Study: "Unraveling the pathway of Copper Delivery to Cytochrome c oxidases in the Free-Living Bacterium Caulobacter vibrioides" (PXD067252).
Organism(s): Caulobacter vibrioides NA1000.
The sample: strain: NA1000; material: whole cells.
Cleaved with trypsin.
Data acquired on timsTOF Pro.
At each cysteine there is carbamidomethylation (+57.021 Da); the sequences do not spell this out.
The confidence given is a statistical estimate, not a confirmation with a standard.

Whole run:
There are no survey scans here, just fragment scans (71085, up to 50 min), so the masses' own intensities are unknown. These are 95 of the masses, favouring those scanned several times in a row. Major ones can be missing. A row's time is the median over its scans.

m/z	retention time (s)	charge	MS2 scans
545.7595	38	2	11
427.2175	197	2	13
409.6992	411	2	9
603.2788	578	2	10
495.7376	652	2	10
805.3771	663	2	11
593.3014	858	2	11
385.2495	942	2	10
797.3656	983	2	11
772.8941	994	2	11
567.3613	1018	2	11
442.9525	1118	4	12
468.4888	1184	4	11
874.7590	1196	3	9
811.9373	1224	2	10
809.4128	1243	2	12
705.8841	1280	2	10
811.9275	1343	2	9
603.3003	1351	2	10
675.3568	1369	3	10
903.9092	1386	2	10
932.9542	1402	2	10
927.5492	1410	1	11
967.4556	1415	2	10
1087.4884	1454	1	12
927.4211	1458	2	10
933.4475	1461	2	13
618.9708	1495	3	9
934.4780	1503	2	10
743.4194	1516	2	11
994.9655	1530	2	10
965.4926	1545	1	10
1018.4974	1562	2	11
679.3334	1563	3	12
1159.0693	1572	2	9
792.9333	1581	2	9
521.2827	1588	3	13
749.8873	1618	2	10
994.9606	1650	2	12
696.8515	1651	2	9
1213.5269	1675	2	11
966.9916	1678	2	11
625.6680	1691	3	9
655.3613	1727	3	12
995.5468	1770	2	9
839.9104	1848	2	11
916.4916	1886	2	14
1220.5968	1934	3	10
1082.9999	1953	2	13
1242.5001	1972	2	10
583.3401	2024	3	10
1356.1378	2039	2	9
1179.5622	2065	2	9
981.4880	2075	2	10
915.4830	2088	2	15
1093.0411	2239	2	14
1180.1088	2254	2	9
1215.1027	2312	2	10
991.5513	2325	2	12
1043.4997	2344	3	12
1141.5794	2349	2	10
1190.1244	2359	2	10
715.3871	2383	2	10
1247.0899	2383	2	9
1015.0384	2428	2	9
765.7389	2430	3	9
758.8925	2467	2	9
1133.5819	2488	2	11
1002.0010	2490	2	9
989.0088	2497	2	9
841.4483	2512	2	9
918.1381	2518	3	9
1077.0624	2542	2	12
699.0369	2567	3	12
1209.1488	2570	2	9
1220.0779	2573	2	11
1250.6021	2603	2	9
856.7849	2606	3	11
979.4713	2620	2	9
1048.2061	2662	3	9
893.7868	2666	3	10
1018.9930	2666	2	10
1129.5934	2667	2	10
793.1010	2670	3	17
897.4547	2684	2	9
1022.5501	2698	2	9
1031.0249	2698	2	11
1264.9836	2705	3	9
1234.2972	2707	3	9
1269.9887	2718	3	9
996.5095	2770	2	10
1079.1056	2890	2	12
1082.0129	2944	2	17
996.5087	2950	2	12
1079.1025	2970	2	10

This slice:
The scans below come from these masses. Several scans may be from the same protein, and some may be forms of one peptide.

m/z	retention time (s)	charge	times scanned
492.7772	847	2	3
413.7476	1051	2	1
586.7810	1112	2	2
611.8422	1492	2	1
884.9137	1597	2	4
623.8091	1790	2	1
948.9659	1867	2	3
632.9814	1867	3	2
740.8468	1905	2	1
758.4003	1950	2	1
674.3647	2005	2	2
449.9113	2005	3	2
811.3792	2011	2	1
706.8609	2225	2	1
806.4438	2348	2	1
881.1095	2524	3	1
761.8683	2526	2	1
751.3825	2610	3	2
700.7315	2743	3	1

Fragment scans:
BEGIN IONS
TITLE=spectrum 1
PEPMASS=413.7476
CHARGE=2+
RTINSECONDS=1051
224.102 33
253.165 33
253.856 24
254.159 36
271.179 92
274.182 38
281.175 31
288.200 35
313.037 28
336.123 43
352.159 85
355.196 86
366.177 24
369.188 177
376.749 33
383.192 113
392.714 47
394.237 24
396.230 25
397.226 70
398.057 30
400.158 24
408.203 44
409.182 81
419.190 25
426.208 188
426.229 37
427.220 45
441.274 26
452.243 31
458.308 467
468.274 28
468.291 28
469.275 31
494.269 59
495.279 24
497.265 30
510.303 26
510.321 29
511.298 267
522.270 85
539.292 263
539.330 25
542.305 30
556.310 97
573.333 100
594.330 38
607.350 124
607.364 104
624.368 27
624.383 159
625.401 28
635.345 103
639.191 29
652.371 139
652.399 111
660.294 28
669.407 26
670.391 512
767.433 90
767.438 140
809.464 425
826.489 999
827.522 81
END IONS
Interpretation: RPDGLIR
Conf.: 99%
Other contenders: none
From: Outer membrane lipoprotein Blc (CCNA_03592, A0A0H3CCL7)
Fragment annotation: 288.20 [y2] | 458.31 [y4] | 573.33 [y5] | 670.39 [y6] | 254.16 [b2] | 369.19 [b3] | 426.21 [b4] | 539.29 [b5] | 652.37 [b6] | 271.18 [y2-NH3] | 441.27 [y4-NH3] | 556.31 [y5-NH3] | 352.16 [b3-NH3] | 408.20 [b4-H2O] | 409.18 [b4-NH3] | 522.27 [b5-NH3] | 635.35 [b6-NH3] | 511.30 [a5] | 624.38 [a6] | 826.49 [precursor] | 383.19 [int. PDGL]

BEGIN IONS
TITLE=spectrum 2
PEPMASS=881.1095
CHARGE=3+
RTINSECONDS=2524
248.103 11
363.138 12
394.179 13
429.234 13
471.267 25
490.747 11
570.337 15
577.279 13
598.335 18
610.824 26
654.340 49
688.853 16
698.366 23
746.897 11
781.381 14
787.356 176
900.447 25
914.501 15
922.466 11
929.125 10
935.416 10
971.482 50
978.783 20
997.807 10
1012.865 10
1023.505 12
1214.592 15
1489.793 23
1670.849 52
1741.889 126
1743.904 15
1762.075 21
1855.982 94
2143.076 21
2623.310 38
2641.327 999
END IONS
Interpretation: LTFHVSDIIGHSSLYALPDAEEAR
Conf.: 90%
Other contenders: none
From: Methyltransferase (CCNA_01056, A0A0H3C6D5)
Fragment annotation: 787.36 [y7] | 394.18 [y7++] | 900.45 [y8] | 971.48 [y9] | 2143.08 [y20] | 598.34 [b5] | 610.82 [b11++] | 654.34 [b12++] | 1670.85 [b15] | 1741.89 [b16] | 688.85 [b13-H2O++] | 1489.79 [b14-H2O] | 570.34 [a5] | 2641.33 [precursor] | 429.23 [int. SDII]

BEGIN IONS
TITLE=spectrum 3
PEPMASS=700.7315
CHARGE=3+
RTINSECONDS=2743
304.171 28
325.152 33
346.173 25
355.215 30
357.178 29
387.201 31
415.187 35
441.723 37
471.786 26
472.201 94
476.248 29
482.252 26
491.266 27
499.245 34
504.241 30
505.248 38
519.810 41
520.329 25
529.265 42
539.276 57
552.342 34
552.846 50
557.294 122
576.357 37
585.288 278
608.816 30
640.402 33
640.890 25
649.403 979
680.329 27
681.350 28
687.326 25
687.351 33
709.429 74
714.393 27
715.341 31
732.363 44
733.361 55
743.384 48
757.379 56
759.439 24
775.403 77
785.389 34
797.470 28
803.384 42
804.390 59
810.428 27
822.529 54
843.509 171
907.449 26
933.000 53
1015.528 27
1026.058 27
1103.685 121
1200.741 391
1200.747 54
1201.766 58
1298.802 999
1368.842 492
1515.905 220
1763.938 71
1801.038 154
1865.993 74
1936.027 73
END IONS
Interpretation: GELDGLFAPPPLAIAHQLIK
Conf.: 99%
Other contenders: none
From: NAD(+) diphosphatase (CCNA_00267, A0A0H3C5J2)
Fragment annotation: 709.43 [y6] | 355.22 [y6++] | 822.53 [y7] | 1103.69 [y10] | 552.34 [y10++] | 1200.75 [y11] | 649.40 [y12++] | 1368.84 [y13] | 1515.91 [y14] | 843.51 [y16++] | 1801.04 [y17] | 415.19 [b4] | 472.20 [b5] | 585.29 [b6] | 732.36 [b7] | 803.38 [b8] | 640.89 [y12-NH3++] | 785.39 [b8-H2O] | 557.29 [a6] | 775.40 [a8]

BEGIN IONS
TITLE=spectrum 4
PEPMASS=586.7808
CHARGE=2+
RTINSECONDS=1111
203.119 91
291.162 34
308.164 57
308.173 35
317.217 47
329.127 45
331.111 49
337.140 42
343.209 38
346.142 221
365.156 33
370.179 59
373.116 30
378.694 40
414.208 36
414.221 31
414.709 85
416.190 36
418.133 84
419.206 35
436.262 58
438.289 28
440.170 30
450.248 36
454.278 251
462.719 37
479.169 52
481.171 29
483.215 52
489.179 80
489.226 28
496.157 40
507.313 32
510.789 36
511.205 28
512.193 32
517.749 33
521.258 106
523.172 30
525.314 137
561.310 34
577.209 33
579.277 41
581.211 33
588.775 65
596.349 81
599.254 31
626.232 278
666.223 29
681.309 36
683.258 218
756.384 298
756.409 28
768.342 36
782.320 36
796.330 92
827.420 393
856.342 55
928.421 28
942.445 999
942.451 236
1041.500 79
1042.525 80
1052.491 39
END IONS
Interpretation: MVDACAAHGIK
Conf.: 99%
Other contenders: none
From: Citrate lyase beta subunit (CCNA_03094, A0A0H3CAR4)
Fragment annotation: 317.22 [y3] | 454.28 [y4] | 525.31 [y5] | 596.35 [y6] | 756.38 [y7] | 378.69 [y7++] | 827.42 [y8] | 414.21 [y8++] | 942.45 [y9] | 521.26 [y10++] | 346.14 [b3] | 577.21 [b5] | 856.34 [b8] | 370.18 [y7-NH3++] | 462.72 [y9-H2O++] | 203.12 [a2] | 308.17 [int. HGI] | 440.17 [int. CAAH]

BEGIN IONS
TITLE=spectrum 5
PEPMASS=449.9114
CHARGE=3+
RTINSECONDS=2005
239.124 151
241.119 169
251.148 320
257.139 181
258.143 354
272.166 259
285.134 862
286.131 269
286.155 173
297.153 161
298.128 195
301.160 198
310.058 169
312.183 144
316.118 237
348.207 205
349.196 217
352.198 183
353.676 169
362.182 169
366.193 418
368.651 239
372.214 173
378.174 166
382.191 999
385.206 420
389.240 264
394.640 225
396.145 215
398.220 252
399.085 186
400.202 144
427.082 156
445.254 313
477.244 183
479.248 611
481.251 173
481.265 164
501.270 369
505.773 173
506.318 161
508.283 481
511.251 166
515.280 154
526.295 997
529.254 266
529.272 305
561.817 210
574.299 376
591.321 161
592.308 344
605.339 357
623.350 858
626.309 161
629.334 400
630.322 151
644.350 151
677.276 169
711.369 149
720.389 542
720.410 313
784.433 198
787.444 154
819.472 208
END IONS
Interpretation: MIHFVPPHLEK
Conf.: 99%
Other contenders: none
From: Citrate lyase beta subunit (CCNA_03094, A0A0H3CAR4)
Fragment annotation: 389.24 [y3] | 526.30 [y4] | 623.35 [y5] | 312.18 [y5++] | 720.41 [y6] | 819.47 [y7] | 382.19 [b3] | 529.25 [b4] | 258.14 [y2-H2O] | 372.21 [y3-NH3] | 508.28 [y4-H2O] | 605.34 [y5-H2O] | 352.20 [y6-NH3++] | 511.25 [b4-H2O] | 592.31 [b10-H2O++] | 398.22 [int. IHF] | 445.25 [int. PPHL] | 477.24 [int. PHLE] | 574.30 [int. PPHLE]

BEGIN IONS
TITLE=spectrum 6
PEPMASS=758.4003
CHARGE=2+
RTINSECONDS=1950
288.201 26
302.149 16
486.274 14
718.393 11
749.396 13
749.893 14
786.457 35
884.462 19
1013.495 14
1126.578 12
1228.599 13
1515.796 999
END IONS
Interpretation: MIGALEDGGRVELR
Conf.: 90%
Other contenders: none
From: Integration host factor subunit beta (ihfB, B8H6A5)
Fragment annotation: 288.20 [y2] | 786.46 [y7] | 302.15 [b3] | 486.27 [b5] | 1228.60 [b12] | 884.46 [y8-NH3] | 1013.50 [y9-NH3] | 1126.58 [y10-NH3] | 749.40 [precursor-H2O++] | 749.89 [precursor-NH3++] | 1515.80 [precursor]

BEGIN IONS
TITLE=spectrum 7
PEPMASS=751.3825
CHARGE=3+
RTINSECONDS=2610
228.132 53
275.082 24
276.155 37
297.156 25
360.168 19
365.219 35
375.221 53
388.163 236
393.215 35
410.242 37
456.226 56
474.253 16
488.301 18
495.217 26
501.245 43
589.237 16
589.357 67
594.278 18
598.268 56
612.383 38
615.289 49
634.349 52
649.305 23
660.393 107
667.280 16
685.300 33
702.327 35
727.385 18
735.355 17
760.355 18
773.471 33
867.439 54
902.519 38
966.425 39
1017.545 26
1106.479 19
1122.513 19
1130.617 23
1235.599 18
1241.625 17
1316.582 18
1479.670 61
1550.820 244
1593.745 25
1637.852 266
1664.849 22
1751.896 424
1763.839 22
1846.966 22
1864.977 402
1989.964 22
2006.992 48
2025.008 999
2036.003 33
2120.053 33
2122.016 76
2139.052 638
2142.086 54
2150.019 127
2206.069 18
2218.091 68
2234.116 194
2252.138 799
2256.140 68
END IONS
Interpretation: INCLNSPWHLDEIATIVEK
Conf.: 99%
Other contenders: none
From: Citrate lyase beta subunit (CCNA_03094, A0A0H3CAR4)
Fragment annotation: 276.16 [y2] | 375.22 [y3] | 488.30 [y4] | 589.36 [y5] | 660.39 [y6] | 773.47 [y7] | 902.52 [y8] | 1017.55 [y9] | 1130.62 [y10] | 634.35 [y11++] | 727.39 [y12++] | 1550.82 [y13] | 1637.85 [y14] | 1751.90 [y15] | 1864.98 [y16] | 2025.01 [y17] | 2139.05 [y18] | 228.13 [b2] | 388.16 [b3] | 501.25 [b4] | 615.29 [b5] | 702.33 [b6] | 1122.51 [b9] | 1235.60 [b10] | 1479.67 [b12] | 867.44 [y15-H2O++] | 1846.97 [y16-H2O] | 2006.99 [y17-H2O] | 2122.02 [y18-NH3] | 598.27 [b5-NH3] | 685.30 [b6-NH3] | 360.17 [a3] | 2252.14 [precursor] | 275.08 [int. NC] | 495.22 [int. HLDE] | 649.31 [int. PWHLD]

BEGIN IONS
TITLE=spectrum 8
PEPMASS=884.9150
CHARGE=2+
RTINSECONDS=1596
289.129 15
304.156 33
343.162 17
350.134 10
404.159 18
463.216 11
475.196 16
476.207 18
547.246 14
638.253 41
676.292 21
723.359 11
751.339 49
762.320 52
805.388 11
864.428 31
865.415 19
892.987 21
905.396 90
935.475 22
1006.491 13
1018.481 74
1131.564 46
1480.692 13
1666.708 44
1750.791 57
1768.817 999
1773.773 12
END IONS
Interpretation: CKDAYLLAASEQDER
Conf.: 99%
Other contenders: none
From: UrcA family protein (CCNA_02728, A0A0H3CAK2)
Fragment annotation: 304.16 [y2] | 547.25 [y4] | 676.29 [y5] | 905.40 [y8] | 1018.48 [y9] | 1131.56 [y10] | 1480.69 [y13] | 289.13 [b2] | 404.16 [b3] | 475.20 [b4] | 638.25 [b5] | 751.34 [b6] | 864.43 [b7] | 935.48 [b8] | 1006.49 [b9] | 1768.82 [precursor] | 350.13 [int. DAY] | 463.22 [int. DAYL]

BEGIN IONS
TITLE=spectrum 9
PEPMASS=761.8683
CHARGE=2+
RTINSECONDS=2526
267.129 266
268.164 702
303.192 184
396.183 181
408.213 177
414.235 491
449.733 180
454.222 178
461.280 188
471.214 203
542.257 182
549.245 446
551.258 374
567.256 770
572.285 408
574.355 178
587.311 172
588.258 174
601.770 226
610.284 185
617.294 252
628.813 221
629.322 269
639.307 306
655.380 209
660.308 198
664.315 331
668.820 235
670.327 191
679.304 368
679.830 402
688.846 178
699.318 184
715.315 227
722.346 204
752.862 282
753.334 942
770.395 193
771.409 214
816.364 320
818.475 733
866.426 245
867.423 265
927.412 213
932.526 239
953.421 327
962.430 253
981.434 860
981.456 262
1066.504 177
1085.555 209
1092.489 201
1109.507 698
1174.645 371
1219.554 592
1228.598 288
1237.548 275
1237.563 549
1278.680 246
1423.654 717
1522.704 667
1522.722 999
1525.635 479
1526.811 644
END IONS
Interpretation: VSVQQDLWHYTF
Conf.: 99%
Other contenders: none
From: Citrate lyase beta subunit (CCNA_03094, A0A0H3CAR4)
Fragment annotation: 267.13 [y2] | 567.26 [y4] | 753.33 [y5] | 866.43 [y6] | 981.46 [y7] | 1109.51 [y8] | 1237.56 [y9] | 668.82 [y10++] | 1423.65 [y11] | 414.24 [b4] | 770.40 [b7] | 628.81 [b10++] | 549.25 [y4-H2O] | 1092.49 [y8-NH3] | 1219.55 [y9-H2O] | 610.28 [y9-H2O++] | 660.31 [y10-NH3++] | 268.16 [b3-H2O] | 639.31 [b6-H2O] | 670.33 [b11-H2O++] | 752.86 [precursor-H2O++] | 588.26 [int. WHYT] | 867.42 [y6 13C]

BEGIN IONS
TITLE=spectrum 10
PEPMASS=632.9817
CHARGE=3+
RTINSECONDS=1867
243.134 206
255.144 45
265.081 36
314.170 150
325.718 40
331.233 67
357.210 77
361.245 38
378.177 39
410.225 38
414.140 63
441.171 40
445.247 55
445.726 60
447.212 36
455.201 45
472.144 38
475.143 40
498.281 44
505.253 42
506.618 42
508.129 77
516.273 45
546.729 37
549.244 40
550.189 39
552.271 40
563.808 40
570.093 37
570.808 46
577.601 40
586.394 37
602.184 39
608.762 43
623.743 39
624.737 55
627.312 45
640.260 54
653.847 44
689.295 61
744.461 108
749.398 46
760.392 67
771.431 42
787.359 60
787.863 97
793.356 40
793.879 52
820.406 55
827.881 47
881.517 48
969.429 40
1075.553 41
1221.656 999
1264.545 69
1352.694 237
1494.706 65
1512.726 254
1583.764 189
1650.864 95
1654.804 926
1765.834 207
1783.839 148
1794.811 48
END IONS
Interpretation: LEAACMPENHASAALLAK
Conf.: 99%
Other contenders: none
From: Ribosomal-protein-S5-alanine acetyltransferase (CCNA_03508, A0A0H3CF45)
Fragment annotation: 331.23 [y3] | 586.39 [y6] | 744.46 [y8] | 881.52 [y9] | 498.28 [y10++] | 1221.66 [y12] | 1352.69 [y13] | 1512.73 [y14] | 1583.76 [y15] | 1654.80 [y16] | 552.27 [y16+++] | 1783.84 [y17] | 243.13 [b2] | 314.17 [b3] | 1494.71 [y14-H2O] | 1765.83 [y17-H2O] | 627.31 [precursor-NH3+++] | 549.24 [int. PENHA]

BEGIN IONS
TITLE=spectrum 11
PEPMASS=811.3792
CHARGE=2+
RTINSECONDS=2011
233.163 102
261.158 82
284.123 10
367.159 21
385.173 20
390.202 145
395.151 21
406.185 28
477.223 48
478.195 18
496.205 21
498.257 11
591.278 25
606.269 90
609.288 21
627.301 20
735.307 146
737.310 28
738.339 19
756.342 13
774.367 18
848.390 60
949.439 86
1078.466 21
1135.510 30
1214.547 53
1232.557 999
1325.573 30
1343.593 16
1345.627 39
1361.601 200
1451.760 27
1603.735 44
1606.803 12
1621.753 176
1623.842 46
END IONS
Interpretation: FIEPGETIEEACAR
Conf.: 99%
Other contenders: none
From: NAD(+) diphosphatase (CCNA_00267, A0A0H3C5J2)
Fragment annotation: 406.19 [y3] | 477.22 [y4] | 606.27 [y5] | 735.31 [y6] | 848.39 [y7] | 949.44 [y8] | 1078.47 [y9] | 1135.51 [y10] | 1232.56 [y11] | 1361.60 [y12] | 261.16 [b2] | 390.20 [b3] | 774.37 [b7] | 1214.55 [y11-H2O] | 1343.59 [y12-H2O] | 233.16 [a2] | 1621.75 [precursor] | 284.12 [int. EPG] | 385.17 [int. PGET] | 498.26 [int. PGETI] | 627.30 [int. PGETIE]

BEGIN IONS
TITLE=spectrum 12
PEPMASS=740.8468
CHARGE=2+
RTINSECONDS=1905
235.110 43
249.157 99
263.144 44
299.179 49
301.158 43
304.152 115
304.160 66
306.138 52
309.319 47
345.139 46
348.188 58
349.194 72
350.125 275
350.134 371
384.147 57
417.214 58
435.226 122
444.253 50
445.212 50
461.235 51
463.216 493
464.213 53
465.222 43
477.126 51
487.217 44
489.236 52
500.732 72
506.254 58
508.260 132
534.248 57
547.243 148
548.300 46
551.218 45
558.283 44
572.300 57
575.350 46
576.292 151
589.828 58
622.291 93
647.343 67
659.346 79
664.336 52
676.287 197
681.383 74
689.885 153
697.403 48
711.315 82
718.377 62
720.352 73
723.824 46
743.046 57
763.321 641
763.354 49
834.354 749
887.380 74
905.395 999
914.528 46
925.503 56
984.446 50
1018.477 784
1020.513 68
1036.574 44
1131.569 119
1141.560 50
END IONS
Compared with scan 8, this peptide measures about 288.14 Da lighter. Shared peaks include that scan's y2, y4, y5, y8, y9 and y10. Moved by the same mass: scan 8's b8 to 647.34 (b6 here).
Interpretation: DAYLLAASEQDER
Conf.: 99%
Other contenders: none
From: UrcA family protein (CCNA_02728, A0A0H3CAK2)
Fragment annotation: 304.16 [y2] | 547.24 [y4] | 676.29 [y5] | 763.32 [y6] | 834.35 [y7] | 905.40 [y8] | 1018.48 [y9] | 1131.57 [y10] | 350.13 [b3] | 463.22 [b4] | 647.34 [b6] | 718.38 [b7] | 887.38 [y8-H2O] | 500.73 [y9-H2O++] | 445.21 [b4-H2O] | 558.28 [b5-H2O] | 435.23 [a4] | 345.14 [int. SEQ] | 348.19 [int. AYL]

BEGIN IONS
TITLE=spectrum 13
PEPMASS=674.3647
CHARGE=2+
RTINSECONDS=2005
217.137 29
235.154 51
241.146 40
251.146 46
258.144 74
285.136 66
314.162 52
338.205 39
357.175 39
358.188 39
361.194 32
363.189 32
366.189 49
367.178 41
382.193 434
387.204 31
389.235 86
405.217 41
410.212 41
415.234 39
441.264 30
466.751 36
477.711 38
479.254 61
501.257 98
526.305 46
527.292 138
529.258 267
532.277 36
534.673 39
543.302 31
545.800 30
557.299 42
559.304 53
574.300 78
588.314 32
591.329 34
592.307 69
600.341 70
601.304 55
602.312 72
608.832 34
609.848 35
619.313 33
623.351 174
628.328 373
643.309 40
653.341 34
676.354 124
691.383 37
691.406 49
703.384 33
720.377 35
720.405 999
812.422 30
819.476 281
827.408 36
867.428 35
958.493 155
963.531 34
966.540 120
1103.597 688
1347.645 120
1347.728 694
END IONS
The same neutral mass as scan 5, at another charge and at about the same time. Shared peaks include scan 5's b3, b4, y3, y4, y5, y6 and y7.
Interpretation: MIHFVPPHLEK
Conf.: 99%
Other contenders: none
From: Citrate lyase beta subunit (CCNA_03094, A0A0H3CAR4)
Fragment annotation: 389.24 [y3] | 526.31 [y4] | 623.35 [y5] | 720.41 [y6] | 819.48 [y7] | 966.54 [y8] | 1103.60 [y9] | 382.19 [b3] | 529.26 [b4] | 628.33 [b5] | 363.19 [b6++] | 601.30 [b10++] | 258.14 [y2-H2O] | 703.38 [y6-NH3] | 543.30 [y9-H2O++] | 600.34 [y10-NH3++] | 592.31 [b10-H2O++] | 217.14 [a2] | 1347.73 [precursor] | 285.14 [int. HF] | 574.30 [int. PPHLE]

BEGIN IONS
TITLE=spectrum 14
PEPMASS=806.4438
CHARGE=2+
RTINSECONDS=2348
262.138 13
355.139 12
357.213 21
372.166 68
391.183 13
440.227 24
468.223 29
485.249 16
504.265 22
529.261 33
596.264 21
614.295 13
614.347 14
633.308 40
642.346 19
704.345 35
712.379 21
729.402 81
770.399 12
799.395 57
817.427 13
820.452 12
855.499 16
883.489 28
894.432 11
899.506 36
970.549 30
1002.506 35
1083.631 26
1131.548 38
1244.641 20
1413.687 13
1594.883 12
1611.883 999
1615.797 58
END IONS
Interpretation: KLDGDIAGLPGVFGPR
Conf.: 90%
Other contenders: none
From: Methyltransferase (CCNA_01056, A0A0H3C6D5)
Fragment annotation: 729.40 [y7] | 899.51 [y9] | 970.55 [y10] | 1083.63 [y11] | 357.21 [b3] | 529.26 [b5] | 642.35 [b6] | 770.40 [b8] | 883.49 [b9] | 712.38 [y7-NH3] | 614.35 [a6] | 1611.88 [precursor]

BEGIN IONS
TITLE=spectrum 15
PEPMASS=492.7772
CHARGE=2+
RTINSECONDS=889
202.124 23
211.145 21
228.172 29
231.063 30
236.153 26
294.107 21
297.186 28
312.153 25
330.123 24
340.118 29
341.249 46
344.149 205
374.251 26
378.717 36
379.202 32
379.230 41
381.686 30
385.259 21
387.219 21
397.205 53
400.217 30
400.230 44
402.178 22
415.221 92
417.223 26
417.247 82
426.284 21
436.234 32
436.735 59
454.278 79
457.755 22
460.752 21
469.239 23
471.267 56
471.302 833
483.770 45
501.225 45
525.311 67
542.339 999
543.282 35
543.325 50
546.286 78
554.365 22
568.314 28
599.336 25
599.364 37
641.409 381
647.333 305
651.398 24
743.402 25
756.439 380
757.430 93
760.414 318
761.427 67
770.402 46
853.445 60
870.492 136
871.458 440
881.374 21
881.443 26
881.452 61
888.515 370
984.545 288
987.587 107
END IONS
Interpretation: LDDVAPAKR
Conf.: 99%
Other contenders: none
From: Methyltransferase (CCNA_01056, A0A0H3C6D5)
Fragment annotation: 374.25 [y3] | 471.30 [y4] | 236.15 [y4++] | 542.34 [y5] | 641.41 [y6] | 756.44 [y7] | 378.72 [y7++] | 871.46 [y8] | 436.23 [y8++] | 344.15 [b3] | 454.28 [y4-NH3] | 525.31 [y5-NH3] | 853.45 [y8-H2O] | 397.21 [b8-NH3++] | 483.77 [precursor-H2O++] | 984.55 [precursor]

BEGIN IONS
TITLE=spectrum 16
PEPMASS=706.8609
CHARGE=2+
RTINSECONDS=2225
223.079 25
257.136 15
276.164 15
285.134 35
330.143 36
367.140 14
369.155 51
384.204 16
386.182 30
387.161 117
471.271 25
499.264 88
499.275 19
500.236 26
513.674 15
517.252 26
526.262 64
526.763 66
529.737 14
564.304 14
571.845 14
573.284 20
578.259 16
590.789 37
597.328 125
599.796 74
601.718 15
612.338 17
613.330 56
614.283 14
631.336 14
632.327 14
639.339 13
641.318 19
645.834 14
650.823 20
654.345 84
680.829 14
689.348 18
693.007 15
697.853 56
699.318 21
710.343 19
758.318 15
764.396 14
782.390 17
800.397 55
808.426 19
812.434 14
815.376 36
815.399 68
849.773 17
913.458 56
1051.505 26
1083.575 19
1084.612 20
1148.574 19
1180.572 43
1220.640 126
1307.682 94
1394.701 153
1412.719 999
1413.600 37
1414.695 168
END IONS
Interpretation: LTFHVSDIIGHSS
Conf.: 99%
Other contenders: none
From: Methyltransferase (CCNA_01056, A0A0H3C6D5)
Fragment annotation: 330.14 [y3] | 387.16 [y4] | 500.24 [y5] | 613.33 [y6] | 815.40 [y8] | 1051.51 [y10] | 526.26 [y10++] | 599.80 [y11++] | 499.26 [b4] | 800.40 [b7] | 1083.58 [b10] | 1220.64 [b11] | 1307.68 [b12] | 654.35 [b12++] | 369.16 [y4-H2O] | 710.34 [y7-H2O] | 517.25 [y10-H2O++] | 1180.57 [y11-H2O] | 590.79 [y11-H2O++] | 641.32 [y12-H2O++] | 782.39 [b7-H2O] | 471.27 [a4] | 697.85 [precursor-H2O++] | 1412.72 [precursor] | 384.20 [int. FHV] | 386.18 [int. TFH] | 526.76 [y10++ 13C]

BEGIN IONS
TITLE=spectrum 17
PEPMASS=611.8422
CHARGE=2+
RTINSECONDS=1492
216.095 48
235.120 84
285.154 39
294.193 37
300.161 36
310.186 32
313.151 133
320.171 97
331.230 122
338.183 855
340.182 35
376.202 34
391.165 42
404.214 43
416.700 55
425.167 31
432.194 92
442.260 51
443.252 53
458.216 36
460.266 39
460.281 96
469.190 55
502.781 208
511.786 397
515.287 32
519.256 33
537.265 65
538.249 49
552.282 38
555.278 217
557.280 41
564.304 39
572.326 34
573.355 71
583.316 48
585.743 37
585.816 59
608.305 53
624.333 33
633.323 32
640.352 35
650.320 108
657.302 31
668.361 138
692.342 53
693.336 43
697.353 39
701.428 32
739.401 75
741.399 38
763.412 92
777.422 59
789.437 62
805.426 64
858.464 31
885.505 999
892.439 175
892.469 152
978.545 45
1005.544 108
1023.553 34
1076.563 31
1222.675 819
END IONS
Interpretation: SLHPSQIEIAK
Conf.: 99%
Other contenders: none
From: Citrate lyase beta subunit (CCNA_03094, A0A0H3CAR4)
Fragment annotation: 331.23 [y3] | 460.28 [y4] | 573.36 [y5] | 701.43 [y6] | 885.51 [y8] | 443.25 [y8++] | 511.79 [y9++] | 338.18 [b3] | 650.32 [b6] | 763.41 [b7] | 892.44 [b8] | 1005.54 [b9] | 1076.56 [b10] | 442.26 [y4-H2O] | 502.78 [y9-H2O++] | 320.17 [b3-H2O] | 310.19 [a3] | 1222.68 [precursor] | 235.12 [int. HP] | 313.15 [int. PSQ] | 555.28 [int. PSQIE] | 668.36 [int. PSQIEI]

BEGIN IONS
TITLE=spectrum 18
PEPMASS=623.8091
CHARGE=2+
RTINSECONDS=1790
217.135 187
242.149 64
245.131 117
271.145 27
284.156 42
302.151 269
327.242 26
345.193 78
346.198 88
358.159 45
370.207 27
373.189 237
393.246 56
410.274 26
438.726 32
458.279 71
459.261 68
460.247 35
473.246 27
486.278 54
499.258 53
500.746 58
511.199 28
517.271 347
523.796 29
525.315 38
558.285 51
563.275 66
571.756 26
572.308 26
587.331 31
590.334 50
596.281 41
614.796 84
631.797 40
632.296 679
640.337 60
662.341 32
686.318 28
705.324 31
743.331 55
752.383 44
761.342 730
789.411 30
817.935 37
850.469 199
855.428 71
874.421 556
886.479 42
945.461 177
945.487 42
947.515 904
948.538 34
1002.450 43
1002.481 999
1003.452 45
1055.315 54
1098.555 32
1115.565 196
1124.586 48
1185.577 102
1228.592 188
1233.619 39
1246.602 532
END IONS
Relative to scan 6, this peptide measures about 269.18 Da lighter. Shared peaks include that scan's b3 and b5. Moved by the same mass: that scan's y7 to 517.27 (y5 here).
Interpretation: MIGALEDGGRVE
Conf.: 99%
Other contenders: none
From: Integration host factor subunit beta (ihfB, B8H6A5)
Fragment annotation: 460.25 [y4] | 517.27 [y5] | 632.30 [y6] | 761.34 [y7] | 874.42 [y8] | 945.46 [y9] | 1002.48 [y10] | 1115.57 [y11] | 558.29 [y11++] | 245.13 [b2] | 302.15 [b3] | 373.19 [b4] | 486.28 [b5] | 500.75 [b10++] | 499.26 [y5-H2O] | 743.33 [y7-H2O] | 217.14 [a2] | 345.19 [a4] | 458.28 [a5] | 614.80 [precursor-H2O++] | 1246.60 [precursor] | 242.15 [int. IGA] | 358.16 [int. LED]

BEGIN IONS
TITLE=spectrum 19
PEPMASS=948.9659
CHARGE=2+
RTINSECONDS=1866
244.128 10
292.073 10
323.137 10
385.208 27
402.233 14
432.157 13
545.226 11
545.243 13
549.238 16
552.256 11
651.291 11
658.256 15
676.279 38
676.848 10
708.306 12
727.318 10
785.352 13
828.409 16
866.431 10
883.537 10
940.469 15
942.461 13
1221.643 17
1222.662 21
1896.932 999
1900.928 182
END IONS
Interpretation: LEAACMPENHASAALLAK
Conf.: 60%
Other contenders: something unlisted - 40%
From: Ribosomal-protein-S5-alanine acetyltransferase (CCNA_03508, A0A0H3CF45), if the peptide is right
Fragment annotation: 1221.64 [y12] | 676.85 [y13++] | 385.21 [b4] | 545.24 [b5] | 676.28 [b6] | 727.32 [b14++] | 658.26 [b6-H2O] | 940.47 [precursor-NH3++] | 1896.93 [precursor]

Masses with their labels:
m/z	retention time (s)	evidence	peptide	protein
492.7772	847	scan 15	LDDVAPAKR	Methyltransferase (A0A0H3C6D5)
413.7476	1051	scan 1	RPDGLIR	Outer membrane lipoprotein Blc (A0A0H3CCL7)
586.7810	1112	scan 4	MVDACAAHGIK	Citrate lyase beta subunit (A0A0H3CAR4)
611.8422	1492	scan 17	SLHPSQIEIAK	Citrate lyase beta subunit (A0A0H3CAR4)
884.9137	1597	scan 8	CKDAYLLAASEQDER	UrcA family protein (A0A0H3CAK2)
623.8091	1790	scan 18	MIGALEDGGRVE	ihfB
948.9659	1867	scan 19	LEAACMPENHASAALLAK (uncertain)	Ribosomal-protein-S5-alanine acetyltransferase (A0A0H3CF45), if the peptide is right
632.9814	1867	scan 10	LEAACMPENHASAALLAK	Ribosomal-protein-S5-alanine acetyltransferase (A0A0H3CF45)
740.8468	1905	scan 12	DAYLLAASEQDER	UrcA family protein (A0A0H3CAK2)
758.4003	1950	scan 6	MIGALEDGGRVELR	ihfB
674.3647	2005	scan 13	MIHFVPPHLEK	Citrate lyase beta subunit (A0A0H3CAR4)
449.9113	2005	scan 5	MIHFVPPHLEK	Citrate lyase beta subunit (A0A0H3CAR4)
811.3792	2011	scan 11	FIEPGETIEEACAR	NAD(+) diphosphatase (A0A0H3C5J2)
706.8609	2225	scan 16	LTFHVSDIIGHSS	Methyltransferase (A0A0H3C6D5)
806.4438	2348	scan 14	KLDGDIAGLPGVFGPR	Methyltransferase (A0A0H3C6D5)
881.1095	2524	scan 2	LTFHVSDIIGHSSLYALPDAEEAR	Methyltransferase (A0A0H3C6D5)
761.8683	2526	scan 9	VSVQQDLWHYTF	Citrate lyase beta subunit (A0A0H3CAR4)
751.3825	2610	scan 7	INCLNSPWHLDEIATIVEK	Citrate lyase beta subunit (A0A0H3CAR4)
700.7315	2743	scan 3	GELDGLFAPPPLAIAHQLIK	NAD(+) diphosphatase (A0A0H3C5J2)

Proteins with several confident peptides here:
- Scans 2, 14, 15 and 16: 4 peptides of Methyltransferase (CCNA_01056, A0A0H3C6D5). These scans cover residues 147-162, 292-315 and 324-332 of its 435 residues.
- Scans 3 and 11: 2 peptides of NAD(+) diphosphatase (CCNA_00267, A0A0H3C5J2). These scans cover residues 211-224 and 288-307 of its 313 residues.
- Scans 4, 5, 7, 9, 13 and 17: 5 peptides of Citrate lyase beta subunit (CCNA_03094, A0A0H3CAR4). These scans cover residues 32-42, 97-115, 221-232, 235-245 and 277-287 of its 352 residues.
- Scans 6 and 18: 2 peptides of Integration host factor subunit beta (ihfB, B8H6A5). These scans cover residues 33-46 of its 96 residues.
- Scans 8 and 12: 2 peptides of UrcA family protein (CCNA_02728, A0A0H3CAK2). These scans cover residues 74-88 of its 101 residues.